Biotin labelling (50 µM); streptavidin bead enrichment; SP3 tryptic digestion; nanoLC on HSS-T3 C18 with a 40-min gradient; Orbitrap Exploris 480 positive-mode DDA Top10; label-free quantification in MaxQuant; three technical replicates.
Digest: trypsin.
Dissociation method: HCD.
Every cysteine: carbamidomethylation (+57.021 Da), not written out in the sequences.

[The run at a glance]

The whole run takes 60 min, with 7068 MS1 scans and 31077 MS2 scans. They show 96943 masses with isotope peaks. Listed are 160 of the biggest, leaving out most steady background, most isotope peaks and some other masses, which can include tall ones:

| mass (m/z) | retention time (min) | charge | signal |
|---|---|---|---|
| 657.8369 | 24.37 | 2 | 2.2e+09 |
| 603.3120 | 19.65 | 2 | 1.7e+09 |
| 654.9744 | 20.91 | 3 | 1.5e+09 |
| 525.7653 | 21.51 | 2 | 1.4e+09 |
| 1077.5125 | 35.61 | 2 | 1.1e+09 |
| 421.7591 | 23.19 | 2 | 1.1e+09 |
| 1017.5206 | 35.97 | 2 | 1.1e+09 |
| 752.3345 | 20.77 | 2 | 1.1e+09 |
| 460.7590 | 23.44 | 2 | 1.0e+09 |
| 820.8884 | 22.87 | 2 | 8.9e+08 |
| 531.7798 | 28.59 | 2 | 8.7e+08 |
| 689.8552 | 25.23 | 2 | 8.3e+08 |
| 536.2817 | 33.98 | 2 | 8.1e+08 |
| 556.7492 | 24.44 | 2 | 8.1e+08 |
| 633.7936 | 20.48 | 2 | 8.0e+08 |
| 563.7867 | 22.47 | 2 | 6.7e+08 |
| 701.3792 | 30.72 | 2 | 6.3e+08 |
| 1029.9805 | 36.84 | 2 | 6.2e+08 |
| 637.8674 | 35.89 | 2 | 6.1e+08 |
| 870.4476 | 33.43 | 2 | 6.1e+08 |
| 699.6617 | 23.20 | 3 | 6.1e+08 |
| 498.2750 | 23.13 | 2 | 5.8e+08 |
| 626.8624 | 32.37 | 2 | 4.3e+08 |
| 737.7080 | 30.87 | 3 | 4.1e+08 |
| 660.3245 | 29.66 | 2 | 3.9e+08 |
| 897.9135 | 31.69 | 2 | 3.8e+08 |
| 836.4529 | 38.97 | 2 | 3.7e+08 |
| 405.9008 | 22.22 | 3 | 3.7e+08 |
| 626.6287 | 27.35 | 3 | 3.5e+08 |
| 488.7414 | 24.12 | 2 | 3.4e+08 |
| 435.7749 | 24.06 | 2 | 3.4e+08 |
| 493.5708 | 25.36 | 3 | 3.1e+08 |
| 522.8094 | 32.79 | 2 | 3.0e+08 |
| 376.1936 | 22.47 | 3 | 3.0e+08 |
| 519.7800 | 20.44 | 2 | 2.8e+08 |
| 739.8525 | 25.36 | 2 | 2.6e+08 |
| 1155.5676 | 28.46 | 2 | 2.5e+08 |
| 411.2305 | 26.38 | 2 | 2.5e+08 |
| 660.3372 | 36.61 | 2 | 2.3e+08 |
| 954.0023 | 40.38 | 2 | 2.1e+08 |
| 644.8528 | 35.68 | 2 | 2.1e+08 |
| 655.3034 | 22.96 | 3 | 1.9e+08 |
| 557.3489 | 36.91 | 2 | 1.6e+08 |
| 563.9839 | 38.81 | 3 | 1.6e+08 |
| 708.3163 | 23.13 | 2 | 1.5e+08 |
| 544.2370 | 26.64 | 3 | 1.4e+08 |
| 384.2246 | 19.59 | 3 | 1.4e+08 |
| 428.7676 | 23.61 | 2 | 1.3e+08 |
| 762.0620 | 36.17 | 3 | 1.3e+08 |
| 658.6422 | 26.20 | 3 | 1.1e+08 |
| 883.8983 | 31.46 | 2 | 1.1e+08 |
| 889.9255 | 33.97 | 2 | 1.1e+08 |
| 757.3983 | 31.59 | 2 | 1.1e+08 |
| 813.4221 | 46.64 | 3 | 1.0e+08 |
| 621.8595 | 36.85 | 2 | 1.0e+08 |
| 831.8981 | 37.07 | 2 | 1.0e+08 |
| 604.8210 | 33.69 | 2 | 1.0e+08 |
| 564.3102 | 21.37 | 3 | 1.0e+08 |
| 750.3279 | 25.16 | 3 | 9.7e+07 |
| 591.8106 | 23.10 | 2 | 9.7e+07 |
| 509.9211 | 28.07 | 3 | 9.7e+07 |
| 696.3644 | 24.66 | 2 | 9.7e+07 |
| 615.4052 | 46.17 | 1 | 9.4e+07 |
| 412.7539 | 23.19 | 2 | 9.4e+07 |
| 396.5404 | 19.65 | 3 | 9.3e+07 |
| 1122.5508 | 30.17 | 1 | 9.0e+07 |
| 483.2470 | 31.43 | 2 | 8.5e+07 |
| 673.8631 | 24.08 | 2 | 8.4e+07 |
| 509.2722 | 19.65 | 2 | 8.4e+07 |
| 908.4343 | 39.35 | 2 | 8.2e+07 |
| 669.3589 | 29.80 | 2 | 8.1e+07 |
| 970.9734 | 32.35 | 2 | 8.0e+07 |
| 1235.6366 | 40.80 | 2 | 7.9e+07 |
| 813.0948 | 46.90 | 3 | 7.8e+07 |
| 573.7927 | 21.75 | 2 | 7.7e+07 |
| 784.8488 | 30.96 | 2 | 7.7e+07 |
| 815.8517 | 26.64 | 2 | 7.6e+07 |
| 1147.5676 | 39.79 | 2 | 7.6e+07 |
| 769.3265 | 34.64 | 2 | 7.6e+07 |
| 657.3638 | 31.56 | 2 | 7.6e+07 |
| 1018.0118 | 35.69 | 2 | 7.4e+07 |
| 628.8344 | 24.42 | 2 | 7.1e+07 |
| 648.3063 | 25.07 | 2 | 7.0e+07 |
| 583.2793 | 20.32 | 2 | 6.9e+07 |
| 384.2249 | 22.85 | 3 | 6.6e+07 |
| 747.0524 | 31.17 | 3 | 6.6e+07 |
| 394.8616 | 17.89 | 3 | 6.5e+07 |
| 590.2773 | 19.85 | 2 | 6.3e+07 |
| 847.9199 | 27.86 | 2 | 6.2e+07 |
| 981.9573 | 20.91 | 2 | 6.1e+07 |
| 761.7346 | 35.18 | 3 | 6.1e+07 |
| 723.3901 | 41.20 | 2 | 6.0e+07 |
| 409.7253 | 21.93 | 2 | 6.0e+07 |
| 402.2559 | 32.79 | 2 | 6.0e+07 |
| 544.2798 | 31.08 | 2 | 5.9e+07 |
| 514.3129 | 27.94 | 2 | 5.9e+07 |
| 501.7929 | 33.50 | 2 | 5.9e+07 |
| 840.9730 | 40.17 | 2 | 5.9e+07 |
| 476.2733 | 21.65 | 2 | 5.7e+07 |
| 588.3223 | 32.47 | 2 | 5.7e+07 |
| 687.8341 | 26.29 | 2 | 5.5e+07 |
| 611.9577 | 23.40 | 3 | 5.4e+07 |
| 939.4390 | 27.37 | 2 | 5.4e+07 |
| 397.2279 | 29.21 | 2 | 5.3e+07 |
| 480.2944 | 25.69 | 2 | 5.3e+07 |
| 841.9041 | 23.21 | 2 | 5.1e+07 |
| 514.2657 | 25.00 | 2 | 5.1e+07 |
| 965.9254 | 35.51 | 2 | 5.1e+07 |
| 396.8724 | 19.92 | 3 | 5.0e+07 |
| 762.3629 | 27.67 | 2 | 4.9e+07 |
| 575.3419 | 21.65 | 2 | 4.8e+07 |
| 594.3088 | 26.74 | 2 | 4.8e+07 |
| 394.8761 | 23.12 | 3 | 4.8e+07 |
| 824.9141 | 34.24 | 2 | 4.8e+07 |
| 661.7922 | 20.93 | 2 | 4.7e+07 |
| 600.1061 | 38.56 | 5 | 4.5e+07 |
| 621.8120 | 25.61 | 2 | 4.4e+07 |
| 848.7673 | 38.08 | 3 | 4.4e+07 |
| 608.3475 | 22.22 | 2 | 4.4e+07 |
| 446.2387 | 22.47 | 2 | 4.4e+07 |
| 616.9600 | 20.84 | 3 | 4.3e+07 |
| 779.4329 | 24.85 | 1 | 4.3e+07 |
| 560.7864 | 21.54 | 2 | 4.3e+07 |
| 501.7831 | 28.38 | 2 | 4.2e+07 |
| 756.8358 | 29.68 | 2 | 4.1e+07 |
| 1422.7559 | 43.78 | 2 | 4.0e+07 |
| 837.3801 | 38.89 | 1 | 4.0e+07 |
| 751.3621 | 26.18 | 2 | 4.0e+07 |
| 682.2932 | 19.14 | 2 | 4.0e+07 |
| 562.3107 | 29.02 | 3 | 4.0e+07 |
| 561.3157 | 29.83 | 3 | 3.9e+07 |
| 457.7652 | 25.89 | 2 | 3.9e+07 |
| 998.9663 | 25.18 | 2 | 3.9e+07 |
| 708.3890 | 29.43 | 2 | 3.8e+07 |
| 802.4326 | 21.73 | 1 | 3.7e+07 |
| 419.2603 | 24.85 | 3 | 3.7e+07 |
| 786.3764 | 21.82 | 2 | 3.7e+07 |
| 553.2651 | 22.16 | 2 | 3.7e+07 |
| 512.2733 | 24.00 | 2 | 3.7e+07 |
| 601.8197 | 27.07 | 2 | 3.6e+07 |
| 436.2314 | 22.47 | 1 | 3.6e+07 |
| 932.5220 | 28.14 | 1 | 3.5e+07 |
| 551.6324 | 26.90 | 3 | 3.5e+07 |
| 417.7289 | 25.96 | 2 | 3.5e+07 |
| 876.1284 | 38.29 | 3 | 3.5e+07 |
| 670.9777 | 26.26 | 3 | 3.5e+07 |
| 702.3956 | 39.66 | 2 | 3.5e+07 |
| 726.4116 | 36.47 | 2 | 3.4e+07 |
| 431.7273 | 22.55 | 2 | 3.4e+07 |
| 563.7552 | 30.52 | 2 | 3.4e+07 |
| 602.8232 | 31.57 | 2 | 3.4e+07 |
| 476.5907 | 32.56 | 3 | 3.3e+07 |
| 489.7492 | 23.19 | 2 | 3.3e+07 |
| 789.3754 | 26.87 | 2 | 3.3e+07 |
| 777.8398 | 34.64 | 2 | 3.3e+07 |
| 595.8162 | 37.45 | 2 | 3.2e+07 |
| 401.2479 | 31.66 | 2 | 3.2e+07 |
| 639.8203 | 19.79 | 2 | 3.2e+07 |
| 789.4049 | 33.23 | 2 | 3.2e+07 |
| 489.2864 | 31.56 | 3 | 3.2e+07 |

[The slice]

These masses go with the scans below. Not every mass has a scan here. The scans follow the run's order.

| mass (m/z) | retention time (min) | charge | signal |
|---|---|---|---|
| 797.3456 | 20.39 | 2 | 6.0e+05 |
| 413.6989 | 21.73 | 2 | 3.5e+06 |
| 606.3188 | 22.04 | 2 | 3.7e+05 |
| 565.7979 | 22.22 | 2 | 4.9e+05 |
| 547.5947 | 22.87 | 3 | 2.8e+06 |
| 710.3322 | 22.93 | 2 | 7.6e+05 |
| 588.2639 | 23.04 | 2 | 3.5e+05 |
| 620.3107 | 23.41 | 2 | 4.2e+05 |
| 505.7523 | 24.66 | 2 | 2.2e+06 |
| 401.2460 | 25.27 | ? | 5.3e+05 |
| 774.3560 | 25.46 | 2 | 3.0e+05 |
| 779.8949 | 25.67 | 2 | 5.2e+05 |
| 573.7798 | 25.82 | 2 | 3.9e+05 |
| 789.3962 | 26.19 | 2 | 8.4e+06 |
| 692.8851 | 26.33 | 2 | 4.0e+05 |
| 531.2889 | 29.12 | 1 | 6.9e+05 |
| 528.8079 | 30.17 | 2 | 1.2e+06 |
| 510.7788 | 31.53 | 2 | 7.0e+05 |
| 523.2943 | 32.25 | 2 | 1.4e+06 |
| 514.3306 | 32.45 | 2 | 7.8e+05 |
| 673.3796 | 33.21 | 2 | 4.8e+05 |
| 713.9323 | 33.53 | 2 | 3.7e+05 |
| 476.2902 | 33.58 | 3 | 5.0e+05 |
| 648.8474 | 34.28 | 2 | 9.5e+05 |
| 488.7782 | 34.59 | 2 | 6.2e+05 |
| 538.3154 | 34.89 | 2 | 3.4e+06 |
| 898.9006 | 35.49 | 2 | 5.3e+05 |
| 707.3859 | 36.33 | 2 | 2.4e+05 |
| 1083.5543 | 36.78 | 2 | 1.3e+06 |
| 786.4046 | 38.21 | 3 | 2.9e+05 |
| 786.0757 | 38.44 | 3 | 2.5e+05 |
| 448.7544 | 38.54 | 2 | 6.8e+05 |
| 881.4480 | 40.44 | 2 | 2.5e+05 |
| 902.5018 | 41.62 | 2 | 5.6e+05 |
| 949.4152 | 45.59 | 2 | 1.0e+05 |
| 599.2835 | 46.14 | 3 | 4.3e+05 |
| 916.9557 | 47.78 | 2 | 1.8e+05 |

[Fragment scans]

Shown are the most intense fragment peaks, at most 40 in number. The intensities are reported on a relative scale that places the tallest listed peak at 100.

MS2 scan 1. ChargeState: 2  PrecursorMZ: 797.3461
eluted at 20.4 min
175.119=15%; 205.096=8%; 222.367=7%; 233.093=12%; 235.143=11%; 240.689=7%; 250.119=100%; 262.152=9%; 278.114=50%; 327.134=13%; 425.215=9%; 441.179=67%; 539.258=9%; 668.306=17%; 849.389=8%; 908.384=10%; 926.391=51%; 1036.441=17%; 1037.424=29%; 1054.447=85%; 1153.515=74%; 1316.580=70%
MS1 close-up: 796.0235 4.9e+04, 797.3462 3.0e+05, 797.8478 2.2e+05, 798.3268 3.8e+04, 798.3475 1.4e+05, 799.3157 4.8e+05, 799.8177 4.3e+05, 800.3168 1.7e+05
Candidate: NYYVQEEENYSR, 0.99
Fragment assignments:
175.119 y(1)
250.119 a(2)
262.152 y(2)
278.114 b(2)
327.134 internal YY
425.215 y(3)
441.179 b(3)
539.258 y(4)
668.306 b(5)
908.384 b(7)-H2O
926.391 b(7)
1036.441 y(8)-H2O
1037.424 b(8)-H2O
1054.447 y(8)
1153.515 y(9)
1316.580 y(10)

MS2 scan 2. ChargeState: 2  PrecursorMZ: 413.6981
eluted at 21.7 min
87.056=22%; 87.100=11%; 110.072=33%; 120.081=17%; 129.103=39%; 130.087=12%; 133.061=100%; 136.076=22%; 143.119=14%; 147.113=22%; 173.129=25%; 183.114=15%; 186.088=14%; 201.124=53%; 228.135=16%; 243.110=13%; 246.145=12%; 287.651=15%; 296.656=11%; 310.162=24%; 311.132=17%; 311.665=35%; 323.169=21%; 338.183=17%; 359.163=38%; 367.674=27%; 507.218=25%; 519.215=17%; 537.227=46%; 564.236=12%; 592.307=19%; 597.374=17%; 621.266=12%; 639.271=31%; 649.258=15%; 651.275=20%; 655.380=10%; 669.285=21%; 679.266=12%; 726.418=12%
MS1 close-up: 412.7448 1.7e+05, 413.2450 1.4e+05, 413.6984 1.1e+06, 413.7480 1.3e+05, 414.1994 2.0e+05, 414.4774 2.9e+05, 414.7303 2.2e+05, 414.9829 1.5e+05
Candidate: no reliable match

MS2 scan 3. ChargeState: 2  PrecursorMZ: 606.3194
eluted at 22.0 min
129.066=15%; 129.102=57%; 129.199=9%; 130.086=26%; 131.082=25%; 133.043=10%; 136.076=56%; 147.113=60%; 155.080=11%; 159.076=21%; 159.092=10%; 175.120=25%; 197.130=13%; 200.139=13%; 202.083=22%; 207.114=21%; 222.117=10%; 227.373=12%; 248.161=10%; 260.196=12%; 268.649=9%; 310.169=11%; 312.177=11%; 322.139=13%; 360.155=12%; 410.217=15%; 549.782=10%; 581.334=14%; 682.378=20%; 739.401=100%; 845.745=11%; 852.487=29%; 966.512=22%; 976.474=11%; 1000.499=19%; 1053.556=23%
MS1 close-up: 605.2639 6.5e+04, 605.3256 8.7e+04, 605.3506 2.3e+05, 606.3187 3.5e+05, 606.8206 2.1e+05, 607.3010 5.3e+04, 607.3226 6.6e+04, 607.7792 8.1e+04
Candidate: ASSNLGTGTYLK, 0.99
Fragment assignments:
129.102 y(1)-H2O
130.086 y(1)-NH3
131.082 a(2)
136.076 imm Y
147.113 y(1)
159.076 b(2)
202.083 internal SN
260.196 y(2)
322.139 internal GTY
360.155 b(4)
581.334 y(5)
682.378 y(6)
739.401 y(7)
852.487 y(8)
966.512 y(9)
1053.556 y(10)

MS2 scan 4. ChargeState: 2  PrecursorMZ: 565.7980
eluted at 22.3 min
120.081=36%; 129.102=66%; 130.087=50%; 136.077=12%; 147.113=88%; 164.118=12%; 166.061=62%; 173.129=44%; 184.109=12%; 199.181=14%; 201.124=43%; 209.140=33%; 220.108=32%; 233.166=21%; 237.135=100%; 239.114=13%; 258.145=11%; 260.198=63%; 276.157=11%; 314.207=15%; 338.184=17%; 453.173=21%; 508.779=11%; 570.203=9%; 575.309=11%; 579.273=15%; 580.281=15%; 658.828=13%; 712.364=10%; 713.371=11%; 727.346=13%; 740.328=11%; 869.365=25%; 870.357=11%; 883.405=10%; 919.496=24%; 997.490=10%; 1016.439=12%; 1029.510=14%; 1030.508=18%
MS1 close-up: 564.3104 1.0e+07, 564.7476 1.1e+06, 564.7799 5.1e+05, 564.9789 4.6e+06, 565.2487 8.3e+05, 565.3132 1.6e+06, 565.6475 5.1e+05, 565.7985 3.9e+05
Candidate: NPPMISTVGSK, 0.90
Fragment assignments:
129.102 y(1)-H2O
130.087 y(1)-NH3
147.113 y(1)
184.109 a(2)
237.135 y(5)-H2O++
258.145 internal TVG
508.779 y(10)++
919.496 y(9)

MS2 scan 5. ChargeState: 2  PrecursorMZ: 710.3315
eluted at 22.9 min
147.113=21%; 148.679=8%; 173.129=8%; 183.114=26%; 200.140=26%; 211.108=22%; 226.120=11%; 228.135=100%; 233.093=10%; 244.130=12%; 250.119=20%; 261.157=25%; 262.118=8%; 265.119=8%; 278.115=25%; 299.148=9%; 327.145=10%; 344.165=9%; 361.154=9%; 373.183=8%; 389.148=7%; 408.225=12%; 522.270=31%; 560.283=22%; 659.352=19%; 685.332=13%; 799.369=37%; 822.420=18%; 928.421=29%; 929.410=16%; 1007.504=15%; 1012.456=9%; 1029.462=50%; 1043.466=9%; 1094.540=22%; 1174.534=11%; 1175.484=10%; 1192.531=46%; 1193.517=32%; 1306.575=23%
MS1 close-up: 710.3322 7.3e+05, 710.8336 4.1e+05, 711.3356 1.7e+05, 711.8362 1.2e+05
Candidate: INYTENYNFNK, 0.99
Fragment assignments:
147.113 y(1)
200.140 a(2)
211.108 b(2)-NH3
228.135 b(2)
244.130 y(2)-NH3
250.119 internal NY-CO
261.157 y(2)
262.118 internal NF
265.119 internal YT
278.115 internal NY
408.225 y(3)
522.270 y(4)
685.332 y(5)
799.369 y(6)
928.421 y(7)
1029.462 y(8)
1192.531 y(9)
1306.575 y(10)

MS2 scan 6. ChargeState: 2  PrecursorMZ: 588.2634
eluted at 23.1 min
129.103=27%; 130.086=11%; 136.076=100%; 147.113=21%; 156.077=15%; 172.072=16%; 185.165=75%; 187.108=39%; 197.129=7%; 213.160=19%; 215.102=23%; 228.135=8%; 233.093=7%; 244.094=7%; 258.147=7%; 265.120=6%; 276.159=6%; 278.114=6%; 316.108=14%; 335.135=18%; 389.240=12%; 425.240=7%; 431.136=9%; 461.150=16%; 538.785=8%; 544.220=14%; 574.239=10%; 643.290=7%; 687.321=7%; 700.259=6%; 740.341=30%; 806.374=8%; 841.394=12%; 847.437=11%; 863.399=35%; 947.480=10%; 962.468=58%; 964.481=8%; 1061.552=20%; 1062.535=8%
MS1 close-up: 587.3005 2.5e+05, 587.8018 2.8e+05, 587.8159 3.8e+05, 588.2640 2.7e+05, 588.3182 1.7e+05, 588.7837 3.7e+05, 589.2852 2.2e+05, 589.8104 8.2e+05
Candidate: NGYTPVLDCH, 0.99
Fragment assignments:
136.076 imm Y
156.077 y(1)
172.072 b(2)
316.108 y(2)
335.135 b(3)
425.240 internal PVLD
431.136 y(3)
544.220 y(4)
643.290 y(5)
740.341 y(6)
841.394 y(7)

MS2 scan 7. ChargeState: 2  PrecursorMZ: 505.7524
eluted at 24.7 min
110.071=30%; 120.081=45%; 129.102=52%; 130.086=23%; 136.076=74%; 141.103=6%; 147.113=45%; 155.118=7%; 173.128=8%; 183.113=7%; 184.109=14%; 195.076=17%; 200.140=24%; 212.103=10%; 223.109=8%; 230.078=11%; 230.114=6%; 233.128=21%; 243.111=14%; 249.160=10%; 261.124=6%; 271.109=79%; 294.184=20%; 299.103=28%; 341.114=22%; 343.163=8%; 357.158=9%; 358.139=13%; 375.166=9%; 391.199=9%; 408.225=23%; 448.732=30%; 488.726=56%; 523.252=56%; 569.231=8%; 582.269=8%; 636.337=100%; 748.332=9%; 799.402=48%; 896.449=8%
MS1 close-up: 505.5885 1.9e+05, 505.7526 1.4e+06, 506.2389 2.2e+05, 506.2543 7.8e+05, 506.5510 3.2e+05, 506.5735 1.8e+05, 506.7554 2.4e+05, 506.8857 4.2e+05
Candidate: NPYLDNFK, 0.99
Fragment assignments:
120.081 imm F
129.102 y(1)-H2O
130.086 y(1)-NH3
136.076 imm Y
147.113 y(1)
184.109 a(2)
195.076 b(2)-NH3
212.103 b(2)
230.078 internal DN
233.128 internal PY-CO
261.124 internal PY
294.184 y(2)
343.163 internal LDN
357.158 b(3)-H2O
358.139 b(3)-NH3
375.166 b(3)
391.199 y(3)-NH3
408.225 y(3)
448.732 y(7)++
523.252 y(4)
636.337 y(5)
799.402 y(6)
896.449 y(7)

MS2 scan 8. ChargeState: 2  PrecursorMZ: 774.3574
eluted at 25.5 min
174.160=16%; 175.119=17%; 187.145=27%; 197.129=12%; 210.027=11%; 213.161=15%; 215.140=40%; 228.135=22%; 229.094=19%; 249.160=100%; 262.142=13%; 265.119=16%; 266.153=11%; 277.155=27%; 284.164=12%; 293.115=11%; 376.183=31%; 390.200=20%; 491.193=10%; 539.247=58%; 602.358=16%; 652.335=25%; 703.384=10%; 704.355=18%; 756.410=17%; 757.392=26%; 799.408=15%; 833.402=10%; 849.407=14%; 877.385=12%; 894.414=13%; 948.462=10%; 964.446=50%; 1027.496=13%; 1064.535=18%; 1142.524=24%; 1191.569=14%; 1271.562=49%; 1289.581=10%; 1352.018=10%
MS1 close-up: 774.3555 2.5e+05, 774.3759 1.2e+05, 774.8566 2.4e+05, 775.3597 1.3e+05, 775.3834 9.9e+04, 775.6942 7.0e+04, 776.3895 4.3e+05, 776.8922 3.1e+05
Candidate: IYEDNNFIYNDK, 0.99
Fragment assignments:
229.094 internal NN
249.160 a(2)
262.142 y(2)
265.119 internal YE-CO
277.155 b(2)
293.115 internal YE
376.183 y(3)
491.193 internal DNNF
539.247 y(4)
652.335 y(5)
799.408 y(6)
1027.496 y(8)
1142.524 y(9)
1271.562 y(10)

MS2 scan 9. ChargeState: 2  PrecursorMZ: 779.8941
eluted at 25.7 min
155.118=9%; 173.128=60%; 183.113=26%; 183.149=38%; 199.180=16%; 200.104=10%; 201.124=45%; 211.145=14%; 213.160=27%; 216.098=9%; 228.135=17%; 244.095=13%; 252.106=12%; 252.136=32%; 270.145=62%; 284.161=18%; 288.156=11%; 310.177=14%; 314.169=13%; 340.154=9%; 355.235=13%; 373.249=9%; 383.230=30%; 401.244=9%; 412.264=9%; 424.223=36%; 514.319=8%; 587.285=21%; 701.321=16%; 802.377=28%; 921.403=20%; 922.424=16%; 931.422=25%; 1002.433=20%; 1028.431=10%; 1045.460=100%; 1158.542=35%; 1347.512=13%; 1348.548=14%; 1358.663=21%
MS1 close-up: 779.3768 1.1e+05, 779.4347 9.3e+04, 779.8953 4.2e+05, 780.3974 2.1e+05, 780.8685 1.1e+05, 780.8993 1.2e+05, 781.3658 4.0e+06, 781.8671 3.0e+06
Candidate: VTSLINETNYNYK, 0.99
Fragment assignments:
173.128 a(2)
183.113 b(2)-H2O
201.124 b(2)
216.098 internal TN
228.135 internal IN
244.095 internal NE
270.145 b(3)-H2O
288.156 b(3)
310.177 y(2)
373.249 a(4)
383.230 b(4)-H2O
401.244 b(4)
424.223 y(3)
514.319 b(5)
587.285 y(4)
701.321 y(5)
802.377 y(6)
931.422 y(7)
1028.431 y(8)-NH3
1045.460 y(8)
1158.542 y(9)
1358.663 y(11)

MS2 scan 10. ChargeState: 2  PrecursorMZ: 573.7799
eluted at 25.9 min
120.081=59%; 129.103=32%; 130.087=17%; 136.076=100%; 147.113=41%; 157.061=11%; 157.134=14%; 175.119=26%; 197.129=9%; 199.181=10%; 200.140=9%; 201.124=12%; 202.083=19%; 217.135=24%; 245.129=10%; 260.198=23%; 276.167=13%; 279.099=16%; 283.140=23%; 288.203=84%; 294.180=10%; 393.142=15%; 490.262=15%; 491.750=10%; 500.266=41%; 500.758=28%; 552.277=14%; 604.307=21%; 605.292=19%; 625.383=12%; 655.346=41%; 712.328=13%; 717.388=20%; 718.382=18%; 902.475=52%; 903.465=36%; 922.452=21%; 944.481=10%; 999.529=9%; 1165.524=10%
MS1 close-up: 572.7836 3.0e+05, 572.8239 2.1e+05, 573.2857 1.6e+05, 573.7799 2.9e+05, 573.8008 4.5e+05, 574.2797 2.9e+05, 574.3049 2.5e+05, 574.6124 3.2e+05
Candidate: YDNVPTYFK, 0.99
Fragment assignments:
120.081 imm F
129.103 y(1)-H2O
130.087 y(1)-NH3
136.076 imm Y
147.113 y(1)
279.099 b(2)
294.180 y(2)
393.142 b(3)
655.346 y(5)
Likely also present: FPGQLNSDLR (2+, m/z 573.80): y(1) 175.119, b(2) 245.129, y(2) 288.203, y(4) 490.262, y(5) 604.307, y(6) 717.388, y(8) 902.475, y(9) 999.529

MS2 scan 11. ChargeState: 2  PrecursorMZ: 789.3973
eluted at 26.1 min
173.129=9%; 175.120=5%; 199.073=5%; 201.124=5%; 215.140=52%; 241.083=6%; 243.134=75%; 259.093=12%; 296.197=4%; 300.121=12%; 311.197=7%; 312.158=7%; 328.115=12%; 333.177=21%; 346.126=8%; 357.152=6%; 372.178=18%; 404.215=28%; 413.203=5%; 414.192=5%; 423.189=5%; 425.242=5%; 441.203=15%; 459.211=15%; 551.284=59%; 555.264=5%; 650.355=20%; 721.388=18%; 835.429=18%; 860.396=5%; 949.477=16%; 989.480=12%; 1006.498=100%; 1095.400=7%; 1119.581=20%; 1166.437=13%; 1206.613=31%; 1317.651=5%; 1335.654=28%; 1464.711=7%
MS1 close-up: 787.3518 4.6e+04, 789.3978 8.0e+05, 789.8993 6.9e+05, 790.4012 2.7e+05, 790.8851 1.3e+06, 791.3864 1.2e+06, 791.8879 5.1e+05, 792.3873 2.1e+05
Candidate: IEESLGNNAVFAGEK, 0.99
Fragment assignments:
173.129 internal SL-CO
201.124 internal SL
215.140 a(2)
241.083 internal EE-H2O
243.134 b(2)
259.093 internal EE
328.115 internal EES-H2O
333.177 y(3)
346.126 internal EES
357.152 internal GNNA
372.178 b(3)
404.215 y(4)
441.203 b(4)-H2O
459.211 b(4)
551.284 y(5)
650.355 y(6)
721.388 y(7)
835.429 y(8)
949.477 y(9)
989.480 y(10)-NH3
1006.498 y(10)
1119.581 y(11)
1206.613 y(12)
1317.651 y(13)-H2O
1335.654 y(13)
1464.711 y(14)

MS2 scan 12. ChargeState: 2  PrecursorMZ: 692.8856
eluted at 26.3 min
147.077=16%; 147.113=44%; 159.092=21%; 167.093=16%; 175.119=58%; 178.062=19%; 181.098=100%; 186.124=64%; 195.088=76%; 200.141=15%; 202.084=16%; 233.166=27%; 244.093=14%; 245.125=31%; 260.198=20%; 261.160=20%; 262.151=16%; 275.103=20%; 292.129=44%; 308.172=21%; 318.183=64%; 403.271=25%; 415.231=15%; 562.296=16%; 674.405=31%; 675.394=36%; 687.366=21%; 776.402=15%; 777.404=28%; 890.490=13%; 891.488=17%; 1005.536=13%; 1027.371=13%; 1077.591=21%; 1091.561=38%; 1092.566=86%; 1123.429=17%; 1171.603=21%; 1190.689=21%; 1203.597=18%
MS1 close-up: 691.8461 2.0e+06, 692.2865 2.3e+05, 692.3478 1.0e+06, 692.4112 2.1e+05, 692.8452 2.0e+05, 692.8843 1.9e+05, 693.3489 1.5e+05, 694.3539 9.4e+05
Candidate: GHINEVAIQYIK, 0.90
Fragment assignments:
147.113 y(1)
167.093 a(2)
195.088 b(2)
260.198 y(2)
308.172 b(3)
1077.591 y(9)
1190.689 y(10)

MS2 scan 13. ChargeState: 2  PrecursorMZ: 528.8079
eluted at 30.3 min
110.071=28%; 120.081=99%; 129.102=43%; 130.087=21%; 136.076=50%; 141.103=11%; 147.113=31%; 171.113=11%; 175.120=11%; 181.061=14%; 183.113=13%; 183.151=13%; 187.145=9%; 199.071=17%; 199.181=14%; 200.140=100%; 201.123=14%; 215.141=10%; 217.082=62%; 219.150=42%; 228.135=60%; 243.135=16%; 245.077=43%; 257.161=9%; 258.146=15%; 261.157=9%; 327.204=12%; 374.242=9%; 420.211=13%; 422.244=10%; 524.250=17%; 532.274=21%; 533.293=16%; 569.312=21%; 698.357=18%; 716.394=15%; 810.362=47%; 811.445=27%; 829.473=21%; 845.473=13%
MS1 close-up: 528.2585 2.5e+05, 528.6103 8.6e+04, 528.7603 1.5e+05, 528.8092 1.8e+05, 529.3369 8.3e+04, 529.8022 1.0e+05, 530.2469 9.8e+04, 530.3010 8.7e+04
Candidate: NIINIDLNK, 0.99
Fragment assignments:
129.102 y(1)-H2O
130.087 y(1)-NH3
147.113 y(1)
200.140 a(2)
228.135 b(2)
261.157 y(2)
374.242 y(3)
716.394 y(6)
829.473 y(7)

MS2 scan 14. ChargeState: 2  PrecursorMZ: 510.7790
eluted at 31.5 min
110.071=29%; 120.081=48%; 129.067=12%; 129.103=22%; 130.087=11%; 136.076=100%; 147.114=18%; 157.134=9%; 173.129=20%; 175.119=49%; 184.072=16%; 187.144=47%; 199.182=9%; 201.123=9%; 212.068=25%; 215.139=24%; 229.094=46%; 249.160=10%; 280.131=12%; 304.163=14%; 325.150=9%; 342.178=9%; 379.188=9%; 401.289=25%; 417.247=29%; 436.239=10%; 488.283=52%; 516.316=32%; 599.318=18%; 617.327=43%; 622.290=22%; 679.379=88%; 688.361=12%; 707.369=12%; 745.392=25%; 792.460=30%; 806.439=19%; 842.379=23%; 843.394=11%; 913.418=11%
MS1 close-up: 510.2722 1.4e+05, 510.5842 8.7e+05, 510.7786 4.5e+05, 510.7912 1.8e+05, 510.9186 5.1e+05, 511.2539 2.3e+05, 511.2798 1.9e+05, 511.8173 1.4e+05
Candidate: NNIYDILR, 0.99
Fragment assignments:
136.076 imm Y
175.119 y(1)
212.068 b(2)-NH3
229.094 b(2)
325.150 b(3)-NH3
342.178 b(3)
401.289 y(3)
516.316 y(4)
679.379 y(5)
792.460 y(6)

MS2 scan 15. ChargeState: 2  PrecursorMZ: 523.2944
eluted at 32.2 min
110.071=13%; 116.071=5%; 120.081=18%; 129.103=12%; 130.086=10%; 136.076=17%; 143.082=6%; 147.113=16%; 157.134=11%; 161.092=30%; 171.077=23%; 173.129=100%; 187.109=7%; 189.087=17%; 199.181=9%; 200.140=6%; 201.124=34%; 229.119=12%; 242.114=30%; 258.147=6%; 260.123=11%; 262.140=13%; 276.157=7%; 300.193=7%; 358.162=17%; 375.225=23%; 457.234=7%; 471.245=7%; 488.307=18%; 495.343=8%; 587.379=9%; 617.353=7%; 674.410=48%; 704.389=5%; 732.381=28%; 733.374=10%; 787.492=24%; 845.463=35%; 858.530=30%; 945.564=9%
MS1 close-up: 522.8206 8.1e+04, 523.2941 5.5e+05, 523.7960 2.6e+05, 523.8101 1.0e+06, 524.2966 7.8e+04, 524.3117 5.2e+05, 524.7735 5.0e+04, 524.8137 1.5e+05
Candidate: SLIDEIVEK, 0.99
Fragment assignments:
129.103 y(1)-H2O
130.086 y(1)-NH3
147.113 y(1)
173.129 a(2)
201.124 b(2)
229.119 internal ID
258.147 y(2)-H2O
276.157 y(2)
358.162 internal IDE
375.225 y(3)
457.234 internal DEIV
471.245 internal LIDE
488.307 y(4)
617.353 y(5)
732.381 y(6)
845.463 y(7)

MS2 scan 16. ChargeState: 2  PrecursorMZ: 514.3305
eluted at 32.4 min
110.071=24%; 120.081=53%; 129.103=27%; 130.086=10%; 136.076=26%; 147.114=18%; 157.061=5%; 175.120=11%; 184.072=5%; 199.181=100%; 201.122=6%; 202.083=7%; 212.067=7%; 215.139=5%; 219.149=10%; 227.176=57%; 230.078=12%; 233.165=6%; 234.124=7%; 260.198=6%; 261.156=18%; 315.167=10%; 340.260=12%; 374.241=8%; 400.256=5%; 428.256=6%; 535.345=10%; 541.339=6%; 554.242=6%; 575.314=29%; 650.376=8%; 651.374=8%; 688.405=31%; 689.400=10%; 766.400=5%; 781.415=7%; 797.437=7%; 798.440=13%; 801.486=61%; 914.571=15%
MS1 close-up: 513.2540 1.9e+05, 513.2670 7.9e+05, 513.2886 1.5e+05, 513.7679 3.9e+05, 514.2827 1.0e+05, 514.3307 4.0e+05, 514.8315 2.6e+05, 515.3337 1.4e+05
Candidate: LLLLSNINK, 0.99
Fragment assignments:
129.103 y(1)-H2O
130.086 y(1)-NH3
147.114 y(1)
184.072 internal SN-H2O
199.181 a(2)
201.122 internal LS
202.083 internal SN
227.176 b(2)
261.156 y(2)
315.167 internal LSN
340.260 b(3)
374.241 y(3)
575.314 y(5)
688.405 y(6)
801.486 y(7)
914.571 y(8)

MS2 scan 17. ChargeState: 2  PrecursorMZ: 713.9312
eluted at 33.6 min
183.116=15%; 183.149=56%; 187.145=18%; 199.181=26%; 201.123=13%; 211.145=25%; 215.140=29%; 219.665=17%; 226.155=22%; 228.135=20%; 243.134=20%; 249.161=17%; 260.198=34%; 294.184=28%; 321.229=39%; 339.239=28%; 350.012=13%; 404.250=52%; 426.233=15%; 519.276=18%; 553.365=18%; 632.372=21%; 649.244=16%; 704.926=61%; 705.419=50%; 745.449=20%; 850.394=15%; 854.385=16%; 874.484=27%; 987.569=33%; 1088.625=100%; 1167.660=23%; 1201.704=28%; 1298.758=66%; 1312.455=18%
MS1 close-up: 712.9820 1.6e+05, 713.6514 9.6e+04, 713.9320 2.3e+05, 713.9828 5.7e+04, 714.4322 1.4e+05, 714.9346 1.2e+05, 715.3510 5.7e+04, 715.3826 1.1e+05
Candidate: KPITIELLDGSIK, 0.99
Fragment assignments:
183.149 internal PI-CO
187.145 internal IT-CO
201.123 internal SI
211.145 internal PI
215.140 internal IT
226.155 b(2)
243.134 internal IE
260.198 y(2)
321.229 b(3)-H2O
339.239 b(3)
404.250 y(4)
519.276 y(5)
553.365 b(5)
632.372 y(6)
704.926 precursor-H2O++
705.419 precursor-NH3++
745.449 y(7)
874.484 y(8)
987.569 y(9)
1088.625 y(10)
1167.660 b(11)
1201.704 y(11)
1298.758 y(12)

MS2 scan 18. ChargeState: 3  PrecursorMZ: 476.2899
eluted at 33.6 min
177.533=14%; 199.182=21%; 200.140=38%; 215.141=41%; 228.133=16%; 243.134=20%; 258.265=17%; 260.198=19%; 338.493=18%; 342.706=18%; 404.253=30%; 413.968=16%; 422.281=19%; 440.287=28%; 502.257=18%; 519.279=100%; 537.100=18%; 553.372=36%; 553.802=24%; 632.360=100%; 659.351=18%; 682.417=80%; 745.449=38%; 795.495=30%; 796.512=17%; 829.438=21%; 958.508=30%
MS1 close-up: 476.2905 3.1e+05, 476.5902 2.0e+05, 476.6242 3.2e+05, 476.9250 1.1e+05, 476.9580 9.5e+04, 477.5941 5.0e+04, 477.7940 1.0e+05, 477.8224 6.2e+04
Same neutral mass as scan 17, at another charge and at about the same time. Recurring here: that scan's b(5), y(2), y(4), y(5), y(6) and y(7).
Candidate: KPITIELLDGSIK, 0.99
Fragment assignments:
215.141 internal IT
243.134 internal IE
260.198 y(2)
404.253 y(4)
422.281 b(4)-H2O
440.287 b(4)
502.257 y(5)-NH3
519.279 y(5)
553.372 b(5)
632.360 y(6)
682.417 b(6)
745.449 y(7)
795.495 b(7)

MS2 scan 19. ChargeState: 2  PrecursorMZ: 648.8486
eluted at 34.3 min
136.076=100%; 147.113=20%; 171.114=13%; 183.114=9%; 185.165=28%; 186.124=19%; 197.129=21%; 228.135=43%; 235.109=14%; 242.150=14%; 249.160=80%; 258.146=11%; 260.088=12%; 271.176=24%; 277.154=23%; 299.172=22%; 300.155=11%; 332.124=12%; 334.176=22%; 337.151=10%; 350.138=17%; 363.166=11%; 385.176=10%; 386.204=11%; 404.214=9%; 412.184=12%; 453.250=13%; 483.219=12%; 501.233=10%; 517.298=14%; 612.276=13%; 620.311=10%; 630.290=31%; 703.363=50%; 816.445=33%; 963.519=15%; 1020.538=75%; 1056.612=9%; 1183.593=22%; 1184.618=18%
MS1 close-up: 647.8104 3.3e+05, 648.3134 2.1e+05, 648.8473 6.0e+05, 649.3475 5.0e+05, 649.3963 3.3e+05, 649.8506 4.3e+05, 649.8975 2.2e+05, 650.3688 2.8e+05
Candidate: IYGFLGELQEK, 0.99
Fragment assignments:
136.076 imm Y
147.113 y(1)
171.114 internal LG
242.150 internal LQ
249.160 a(2)
258.146 y(2)-H2O
277.154 b(2)
300.155 internal LGE
334.176 b(3)
386.204 y(3)-H2O
404.214 y(3)
517.298 y(4)
703.363 y(6)
816.445 y(7)
963.519 y(8)
1020.538 y(9)
1183.593 y(10)

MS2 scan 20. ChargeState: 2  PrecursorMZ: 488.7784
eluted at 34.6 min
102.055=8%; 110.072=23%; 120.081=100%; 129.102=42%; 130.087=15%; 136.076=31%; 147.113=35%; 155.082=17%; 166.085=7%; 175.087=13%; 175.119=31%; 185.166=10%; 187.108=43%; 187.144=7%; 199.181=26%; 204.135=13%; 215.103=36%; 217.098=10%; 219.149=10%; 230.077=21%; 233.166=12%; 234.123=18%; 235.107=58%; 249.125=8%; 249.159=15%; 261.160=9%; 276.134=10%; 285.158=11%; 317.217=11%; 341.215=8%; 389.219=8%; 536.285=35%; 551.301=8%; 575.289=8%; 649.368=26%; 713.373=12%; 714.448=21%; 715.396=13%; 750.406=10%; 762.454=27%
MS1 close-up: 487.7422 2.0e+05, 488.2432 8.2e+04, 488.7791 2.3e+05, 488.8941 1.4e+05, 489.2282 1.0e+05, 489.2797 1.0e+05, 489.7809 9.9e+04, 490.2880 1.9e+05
Candidate: DVLLFVDR, 0.98
Fragment assignments:
120.081 imm F
175.119 y(1)
187.108 a(2)
215.103 b(2)
389.219 y(3)
536.285 y(4)
649.368 y(5)
762.454 y(6)

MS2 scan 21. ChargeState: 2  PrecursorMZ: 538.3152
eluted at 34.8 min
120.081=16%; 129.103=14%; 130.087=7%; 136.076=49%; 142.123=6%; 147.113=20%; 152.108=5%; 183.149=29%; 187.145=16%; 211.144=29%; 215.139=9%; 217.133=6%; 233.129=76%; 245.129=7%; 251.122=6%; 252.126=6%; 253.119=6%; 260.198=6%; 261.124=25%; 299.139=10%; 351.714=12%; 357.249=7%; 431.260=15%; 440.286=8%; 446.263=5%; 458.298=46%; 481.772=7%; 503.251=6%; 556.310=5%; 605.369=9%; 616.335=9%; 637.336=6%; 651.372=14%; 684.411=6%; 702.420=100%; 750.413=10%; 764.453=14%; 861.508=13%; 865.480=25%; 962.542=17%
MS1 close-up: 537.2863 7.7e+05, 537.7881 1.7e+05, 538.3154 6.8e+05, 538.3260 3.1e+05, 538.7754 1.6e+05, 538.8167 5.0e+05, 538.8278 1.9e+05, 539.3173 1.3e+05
Candidate: IPYPFPTLK, 0.99
Fragment assignments:
120.081 imm F
129.103 y(1)-H2O
130.087 y(1)-NH3
136.076 imm Y
147.113 y(1)
183.149 a(2)
187.145 internal TL-CO
211.144 b(2)
215.139 internal TL
217.133 internal PF-CO
233.129 internal PY-CO
245.129 internal PF
260.198 y(2)
261.124 internal PY
351.714 y(6)++
440.286 y(4)-H2O
458.298 y(4)
481.772 y(8)++
605.369 y(5)
684.411 y(6)-H2O
702.420 y(6)
865.480 y(7)
962.542 y(8)

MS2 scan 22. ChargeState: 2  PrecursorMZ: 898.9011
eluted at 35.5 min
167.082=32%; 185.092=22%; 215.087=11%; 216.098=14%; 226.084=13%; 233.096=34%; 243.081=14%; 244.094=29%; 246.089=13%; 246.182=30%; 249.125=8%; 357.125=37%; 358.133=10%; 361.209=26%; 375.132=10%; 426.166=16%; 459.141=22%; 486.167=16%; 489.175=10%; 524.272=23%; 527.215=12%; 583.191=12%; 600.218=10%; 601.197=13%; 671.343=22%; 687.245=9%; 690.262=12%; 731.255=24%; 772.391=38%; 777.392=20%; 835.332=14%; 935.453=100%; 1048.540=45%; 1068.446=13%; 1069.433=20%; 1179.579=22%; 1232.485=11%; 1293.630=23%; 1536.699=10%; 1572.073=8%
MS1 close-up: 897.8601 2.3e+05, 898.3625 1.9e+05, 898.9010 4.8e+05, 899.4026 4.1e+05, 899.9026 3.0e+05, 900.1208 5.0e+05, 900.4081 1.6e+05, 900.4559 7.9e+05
Candidate: EMNENMIYTFYDVK, 0.99
Fragment assignments:
216.098 internal NE-CO
226.084 internal NE-H2O
233.096 a(2)
243.081 b(2)-H2O
244.094 internal NE
246.089 internal MN
246.182 y(2)
249.125 internal TF
357.125 b(3)-H2O
361.209 y(3)
375.132 b(3)
426.166 internal FYD
486.167 b(4)-H2O
489.175 internal MNEN
524.272 y(4)
527.215 internal TFYD
601.197 b(5)-NH3
671.343 y(5)
731.255 b(6)-H2O
772.391 y(6)
935.453 y(7)
1048.540 y(8)
1179.579 y(9)
1293.630 y(10)
1536.699 y(12)

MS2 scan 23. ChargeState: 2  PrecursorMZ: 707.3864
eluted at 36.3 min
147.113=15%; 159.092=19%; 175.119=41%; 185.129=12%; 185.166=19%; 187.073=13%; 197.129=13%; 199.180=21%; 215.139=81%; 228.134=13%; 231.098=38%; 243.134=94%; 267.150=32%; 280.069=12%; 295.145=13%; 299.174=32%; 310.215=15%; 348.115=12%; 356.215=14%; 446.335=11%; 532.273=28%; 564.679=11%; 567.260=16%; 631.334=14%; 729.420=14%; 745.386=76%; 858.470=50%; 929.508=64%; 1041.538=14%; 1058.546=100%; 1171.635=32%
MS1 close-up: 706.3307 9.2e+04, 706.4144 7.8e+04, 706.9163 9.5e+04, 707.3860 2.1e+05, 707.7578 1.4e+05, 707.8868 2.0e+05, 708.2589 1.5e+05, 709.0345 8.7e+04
Candidate: ELIEAINVLEDR, 0.99
Fragment assignments:
175.119 y(1)
185.129 internal AI
215.139 a(2)
228.134 internal IN
243.134 b(2)
299.174 internal AIN
356.215 b(3)
532.273 y(4)
745.386 y(6)
858.470 y(7)
929.508 y(8)
1058.546 y(9)
1171.635 y(10)

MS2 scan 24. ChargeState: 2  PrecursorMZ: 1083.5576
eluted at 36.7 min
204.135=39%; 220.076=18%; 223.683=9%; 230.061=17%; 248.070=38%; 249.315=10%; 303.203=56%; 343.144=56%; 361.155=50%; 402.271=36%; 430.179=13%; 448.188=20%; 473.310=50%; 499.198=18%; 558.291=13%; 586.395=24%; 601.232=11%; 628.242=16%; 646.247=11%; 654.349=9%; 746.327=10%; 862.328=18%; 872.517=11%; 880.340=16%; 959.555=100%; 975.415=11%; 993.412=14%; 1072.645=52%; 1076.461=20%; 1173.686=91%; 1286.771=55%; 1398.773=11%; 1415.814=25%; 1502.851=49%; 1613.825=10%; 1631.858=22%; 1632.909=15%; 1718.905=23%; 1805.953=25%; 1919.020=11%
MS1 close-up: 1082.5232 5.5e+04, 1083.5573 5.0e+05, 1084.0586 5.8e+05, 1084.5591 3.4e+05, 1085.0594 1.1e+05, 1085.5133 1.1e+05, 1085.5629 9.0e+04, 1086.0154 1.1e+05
Candidate: CSLSSESELTISNTALAVVGK, 0.99
Fragment assignments:
204.135 y(2)
220.076 a(2)
230.061 b(2)-H2O
248.070 b(2)
303.203 y(3)
343.144 b(3)-H2O
361.155 b(3)
402.271 y(4)
430.179 b(4)-H2O
448.188 b(4)
473.310 y(5)
586.395 y(6)
646.247 b(6)-H2O
862.328 b(8)-H2O
872.517 y(9)
880.340 b(8)
959.555 y(10)
975.415 b(9)-H2O
1072.645 y(11)
1076.461 b(10)-H2O
1173.686 y(12)
1286.771 y(13)
1415.814 y(14)
1502.851 y(15)
1805.953 y(18)

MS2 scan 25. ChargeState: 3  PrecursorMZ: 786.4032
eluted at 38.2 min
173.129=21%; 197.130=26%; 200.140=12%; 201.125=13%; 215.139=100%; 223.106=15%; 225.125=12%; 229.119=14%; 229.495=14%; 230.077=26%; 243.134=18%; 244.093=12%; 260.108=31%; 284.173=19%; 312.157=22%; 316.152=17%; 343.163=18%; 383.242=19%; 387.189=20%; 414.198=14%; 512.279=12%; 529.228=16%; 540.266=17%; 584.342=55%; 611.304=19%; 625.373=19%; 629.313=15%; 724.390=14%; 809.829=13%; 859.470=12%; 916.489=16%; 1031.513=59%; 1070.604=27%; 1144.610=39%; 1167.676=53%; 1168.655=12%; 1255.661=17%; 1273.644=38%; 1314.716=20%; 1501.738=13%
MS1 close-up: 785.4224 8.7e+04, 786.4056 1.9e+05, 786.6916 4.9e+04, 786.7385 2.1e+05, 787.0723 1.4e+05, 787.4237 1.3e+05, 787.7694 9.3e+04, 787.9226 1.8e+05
Candidate: ELSLDAINDIELN[Deamidated]GAYIEVHK, 0.99
Fragment assignments:
173.129 internal LS-CO
201.125 internal LS
215.139 a(2)
225.125 b(2)-H2O
229.119 internal LD
230.077 internal ND
243.134 b(2)
244.093 internal N[Deamidated]GA
284.173 y(2)
312.157 b(3)-H2O
316.152 internal SLD
343.163 internal IND
383.242 y(3)
387.189 internal SLDA
414.198 internal DAIN
512.279 y(4)
540.266 b(5)-H2O
611.304 b(6)-H2O
625.373 y(5)
629.313 b(6)
724.390 b(7)-H2O
859.470 y(7)
916.489 y(8)
1031.513 y(9)
1144.610 y(10)
1273.644 y(11)
1501.738 y(13)

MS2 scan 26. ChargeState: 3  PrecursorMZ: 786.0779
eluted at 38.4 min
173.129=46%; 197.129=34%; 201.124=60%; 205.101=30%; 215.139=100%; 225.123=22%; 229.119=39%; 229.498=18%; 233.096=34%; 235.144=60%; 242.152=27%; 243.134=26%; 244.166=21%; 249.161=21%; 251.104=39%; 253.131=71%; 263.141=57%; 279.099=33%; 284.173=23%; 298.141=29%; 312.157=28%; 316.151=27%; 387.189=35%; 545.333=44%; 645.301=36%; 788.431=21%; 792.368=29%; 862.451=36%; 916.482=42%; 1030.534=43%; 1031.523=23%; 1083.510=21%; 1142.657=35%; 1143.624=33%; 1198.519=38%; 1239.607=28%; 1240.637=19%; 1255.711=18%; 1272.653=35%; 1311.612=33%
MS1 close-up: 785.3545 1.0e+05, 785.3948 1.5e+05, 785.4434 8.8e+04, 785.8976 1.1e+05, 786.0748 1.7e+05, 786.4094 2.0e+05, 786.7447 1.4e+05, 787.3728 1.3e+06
Compared with scan 25, the neutral mass is about 0.98 Da lighter. Recurring here: that scan's b(2), y(2) and y(8). Shifted by that mass: scan 25's y(9) to 1030.534, y(10) to 1143.624, y(11) to 1272.653.
Candidate: ELSLDAINDIELNGAYIEVHK, 0.90
Fragment assignments:
215.139 a(2)
225.123 b(2)-H2O
243.134 b(2)
284.173 y(2)
298.141 internal SLD-H2O
312.157 b(3)-H2O
316.151 internal SLD
387.189 internal SLDA
788.431 y(6)
916.482 y(8)
1030.534 y(9)
1143.624 y(10)
1272.653 y(11)

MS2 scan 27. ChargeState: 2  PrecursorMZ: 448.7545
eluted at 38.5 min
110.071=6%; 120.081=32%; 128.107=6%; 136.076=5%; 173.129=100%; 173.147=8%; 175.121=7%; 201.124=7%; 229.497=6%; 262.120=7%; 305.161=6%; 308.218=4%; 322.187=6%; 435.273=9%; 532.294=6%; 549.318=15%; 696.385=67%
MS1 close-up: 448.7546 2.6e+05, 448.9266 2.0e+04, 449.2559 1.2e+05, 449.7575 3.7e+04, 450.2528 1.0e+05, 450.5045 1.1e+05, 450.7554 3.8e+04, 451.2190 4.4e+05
Candidate: SIFNLFR, 0.99
Fragment assignments:
120.081 imm F
173.129 a(2)
175.121 y(1)
201.124 b(2)
262.120 internal FN
305.161 y(2)-NH3
322.187 y(2)
435.273 y(3)
532.294 y(4)-NH3
549.318 y(4)
696.385 y(5)

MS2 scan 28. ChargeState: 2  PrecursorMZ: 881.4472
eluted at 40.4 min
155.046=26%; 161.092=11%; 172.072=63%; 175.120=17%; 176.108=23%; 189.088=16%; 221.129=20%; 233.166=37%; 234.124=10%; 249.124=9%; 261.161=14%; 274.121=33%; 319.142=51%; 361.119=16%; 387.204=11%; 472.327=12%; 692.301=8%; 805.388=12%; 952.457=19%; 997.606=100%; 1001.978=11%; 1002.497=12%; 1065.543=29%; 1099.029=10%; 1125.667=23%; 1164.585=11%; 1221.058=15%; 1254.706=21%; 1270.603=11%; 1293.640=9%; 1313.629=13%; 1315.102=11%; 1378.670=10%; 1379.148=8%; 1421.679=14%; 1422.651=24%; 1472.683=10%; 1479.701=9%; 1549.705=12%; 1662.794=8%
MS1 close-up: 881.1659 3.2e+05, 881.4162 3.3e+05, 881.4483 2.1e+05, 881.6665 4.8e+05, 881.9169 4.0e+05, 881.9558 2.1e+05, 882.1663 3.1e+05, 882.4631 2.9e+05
Candidate: MDNFEQPTLVDILAR, 0.90
Fragment assignments:
175.120 y(1)
361.119 b(3)
472.327 y(4)
997.606 y(9)
1125.667 y(10)
1254.706 y(11)

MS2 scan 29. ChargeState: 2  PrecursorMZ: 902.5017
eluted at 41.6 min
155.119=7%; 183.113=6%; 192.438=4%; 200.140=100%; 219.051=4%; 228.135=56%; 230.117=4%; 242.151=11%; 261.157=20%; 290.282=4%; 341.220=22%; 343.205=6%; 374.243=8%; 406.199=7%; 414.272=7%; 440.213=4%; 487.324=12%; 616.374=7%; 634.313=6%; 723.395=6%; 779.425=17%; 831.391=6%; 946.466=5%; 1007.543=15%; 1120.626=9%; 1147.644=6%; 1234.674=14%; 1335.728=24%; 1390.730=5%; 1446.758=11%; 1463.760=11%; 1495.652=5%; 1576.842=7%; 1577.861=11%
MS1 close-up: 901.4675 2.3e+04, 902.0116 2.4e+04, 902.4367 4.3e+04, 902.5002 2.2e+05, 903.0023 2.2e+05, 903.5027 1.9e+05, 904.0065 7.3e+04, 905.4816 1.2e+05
Candidate: NILQTNIDIYELINK, 0.99
Fragment assignments:
200.140 a(2)
228.135 b(2)
242.151 internal LQ
261.157 y(2)
341.220 b(3)
374.243 y(3)
406.199 internal IYE
487.324 y(4)
616.374 y(5)
723.395 y(12)-H2O++
779.425 y(6)
1007.543 y(8)
1120.626 y(9)
1234.674 y(10)
1335.728 y(11)
1446.758 y(12)-NH3
1463.760 y(12)
1576.842 y(13)

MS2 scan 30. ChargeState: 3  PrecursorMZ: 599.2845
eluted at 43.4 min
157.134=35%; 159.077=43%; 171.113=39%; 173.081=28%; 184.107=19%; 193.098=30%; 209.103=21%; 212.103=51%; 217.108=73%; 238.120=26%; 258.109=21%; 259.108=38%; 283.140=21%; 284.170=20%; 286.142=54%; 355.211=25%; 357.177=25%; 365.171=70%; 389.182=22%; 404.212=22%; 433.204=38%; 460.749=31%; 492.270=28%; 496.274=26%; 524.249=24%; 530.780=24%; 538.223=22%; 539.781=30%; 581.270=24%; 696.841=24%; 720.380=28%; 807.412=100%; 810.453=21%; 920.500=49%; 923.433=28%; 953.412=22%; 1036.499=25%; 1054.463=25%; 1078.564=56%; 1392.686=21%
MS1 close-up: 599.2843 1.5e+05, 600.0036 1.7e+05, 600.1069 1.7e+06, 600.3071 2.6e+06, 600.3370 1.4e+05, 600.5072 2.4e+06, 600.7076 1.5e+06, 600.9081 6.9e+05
Candidate: no peptide assigned
Seems to contain ions of: VADALTNAVAHVDDMPNALSALSDLHAHK (5+, m/z 600.11): b(2) 171.113, y(2) 284.170, b(3) 286.142, y(3) 355.211, b(4) 357.177, y(4) 492.270, y(6) 720.380, y(7) 807.412, y(8) 920.500, y(10) 1078.564

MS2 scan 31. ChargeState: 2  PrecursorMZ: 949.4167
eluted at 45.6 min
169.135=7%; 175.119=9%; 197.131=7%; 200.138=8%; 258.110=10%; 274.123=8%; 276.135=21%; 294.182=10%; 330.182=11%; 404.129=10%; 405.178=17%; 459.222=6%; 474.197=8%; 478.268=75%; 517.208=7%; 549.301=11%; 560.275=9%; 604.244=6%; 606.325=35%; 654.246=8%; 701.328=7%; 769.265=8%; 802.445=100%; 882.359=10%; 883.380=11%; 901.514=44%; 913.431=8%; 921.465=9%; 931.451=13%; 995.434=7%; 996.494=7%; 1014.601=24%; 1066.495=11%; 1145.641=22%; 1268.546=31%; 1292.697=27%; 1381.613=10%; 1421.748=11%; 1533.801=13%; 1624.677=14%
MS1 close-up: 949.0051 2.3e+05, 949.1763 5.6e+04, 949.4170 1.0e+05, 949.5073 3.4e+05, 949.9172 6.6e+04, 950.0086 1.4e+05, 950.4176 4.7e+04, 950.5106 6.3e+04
Candidate: CENLNVCM[Oxidation]QKISDDR, 0.30; alternatively CLQDCRECTGGMVVGR, 0.25
Fragment assignments (top candidate):
175.119 y(1)
404.129 b(3)
405.178 y(3)
474.197 y(4)-H2O
517.208 b(4)
1381.613 y(11)

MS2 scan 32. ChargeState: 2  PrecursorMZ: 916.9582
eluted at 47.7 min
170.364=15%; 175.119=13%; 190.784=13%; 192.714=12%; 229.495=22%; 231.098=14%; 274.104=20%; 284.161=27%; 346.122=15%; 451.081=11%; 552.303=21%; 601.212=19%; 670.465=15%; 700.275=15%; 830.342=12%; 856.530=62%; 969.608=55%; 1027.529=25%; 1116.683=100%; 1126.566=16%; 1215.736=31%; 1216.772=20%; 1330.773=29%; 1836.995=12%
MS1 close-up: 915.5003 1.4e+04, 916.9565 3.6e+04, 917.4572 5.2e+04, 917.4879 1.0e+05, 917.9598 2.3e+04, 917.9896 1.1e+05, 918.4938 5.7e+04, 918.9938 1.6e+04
Candidate: no peptide assigned
Seems to contain ions of: SGETEDVFIADLVVALR (2+, m/z 917.49): y(1) 175.119, b(3) 274.104, y(6) 670.465, y(8) 856.530, y(9) 969.608, y(10) 1116.683, y(12) 1330.773

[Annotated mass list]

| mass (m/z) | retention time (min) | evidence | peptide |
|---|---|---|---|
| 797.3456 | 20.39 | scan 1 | NYYVQEEENYSR |
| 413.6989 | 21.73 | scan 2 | unknown |
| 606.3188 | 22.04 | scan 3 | ASSNLGTGTYLK |
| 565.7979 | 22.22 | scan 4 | NPPMISTVGSK |
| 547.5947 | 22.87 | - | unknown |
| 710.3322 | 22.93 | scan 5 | INYTENYNFNK |
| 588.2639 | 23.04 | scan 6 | NGYTPVLDCH |
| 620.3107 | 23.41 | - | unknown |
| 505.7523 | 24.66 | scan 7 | NPYLDNFK |
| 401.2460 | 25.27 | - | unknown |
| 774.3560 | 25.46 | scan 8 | IYEDNNFIYNDK |
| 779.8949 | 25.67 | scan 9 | VTSLINETNYNYK |
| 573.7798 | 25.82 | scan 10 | YDNVPTYFK |
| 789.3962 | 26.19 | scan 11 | IEESLGNNAVFAGEK |
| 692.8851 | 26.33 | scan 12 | GHINEVAIQYIK |
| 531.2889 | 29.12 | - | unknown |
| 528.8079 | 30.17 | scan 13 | NIINIDLNK |
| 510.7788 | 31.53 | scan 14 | NNIYDILR |
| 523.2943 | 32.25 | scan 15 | SLIDEIVEK |
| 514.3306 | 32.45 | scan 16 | LLLLSNINK |
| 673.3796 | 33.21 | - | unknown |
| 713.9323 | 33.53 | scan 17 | KPITIELLDGSIK |
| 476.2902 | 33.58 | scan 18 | KPITIELLDGSIK |
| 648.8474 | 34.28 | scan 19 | IYGFLGELQEK |
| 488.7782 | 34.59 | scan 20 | DVLLFVDR |
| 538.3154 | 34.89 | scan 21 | IPYPFPTLK |
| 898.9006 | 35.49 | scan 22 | EMNENMIYTFYDVK |
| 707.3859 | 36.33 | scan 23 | ELIEAINVLEDR |
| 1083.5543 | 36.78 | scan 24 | CSLSSESELTISNTALAVVGK |
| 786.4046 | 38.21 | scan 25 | ELSLDAINDIELN[Deamidated]GAYIEVHK |
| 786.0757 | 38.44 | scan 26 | ELSLDAINDIELNGAYIEVHK |
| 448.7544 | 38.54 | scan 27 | SIFNLFR |
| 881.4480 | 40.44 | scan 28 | MDNFEQPTLVDILAR |
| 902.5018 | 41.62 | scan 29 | NILQTNIDIYELINK |
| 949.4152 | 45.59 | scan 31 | CENLNVCM[Oxidation]QKISDDR (only a guess) |
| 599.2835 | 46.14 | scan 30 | unknown |
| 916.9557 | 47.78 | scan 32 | unknown |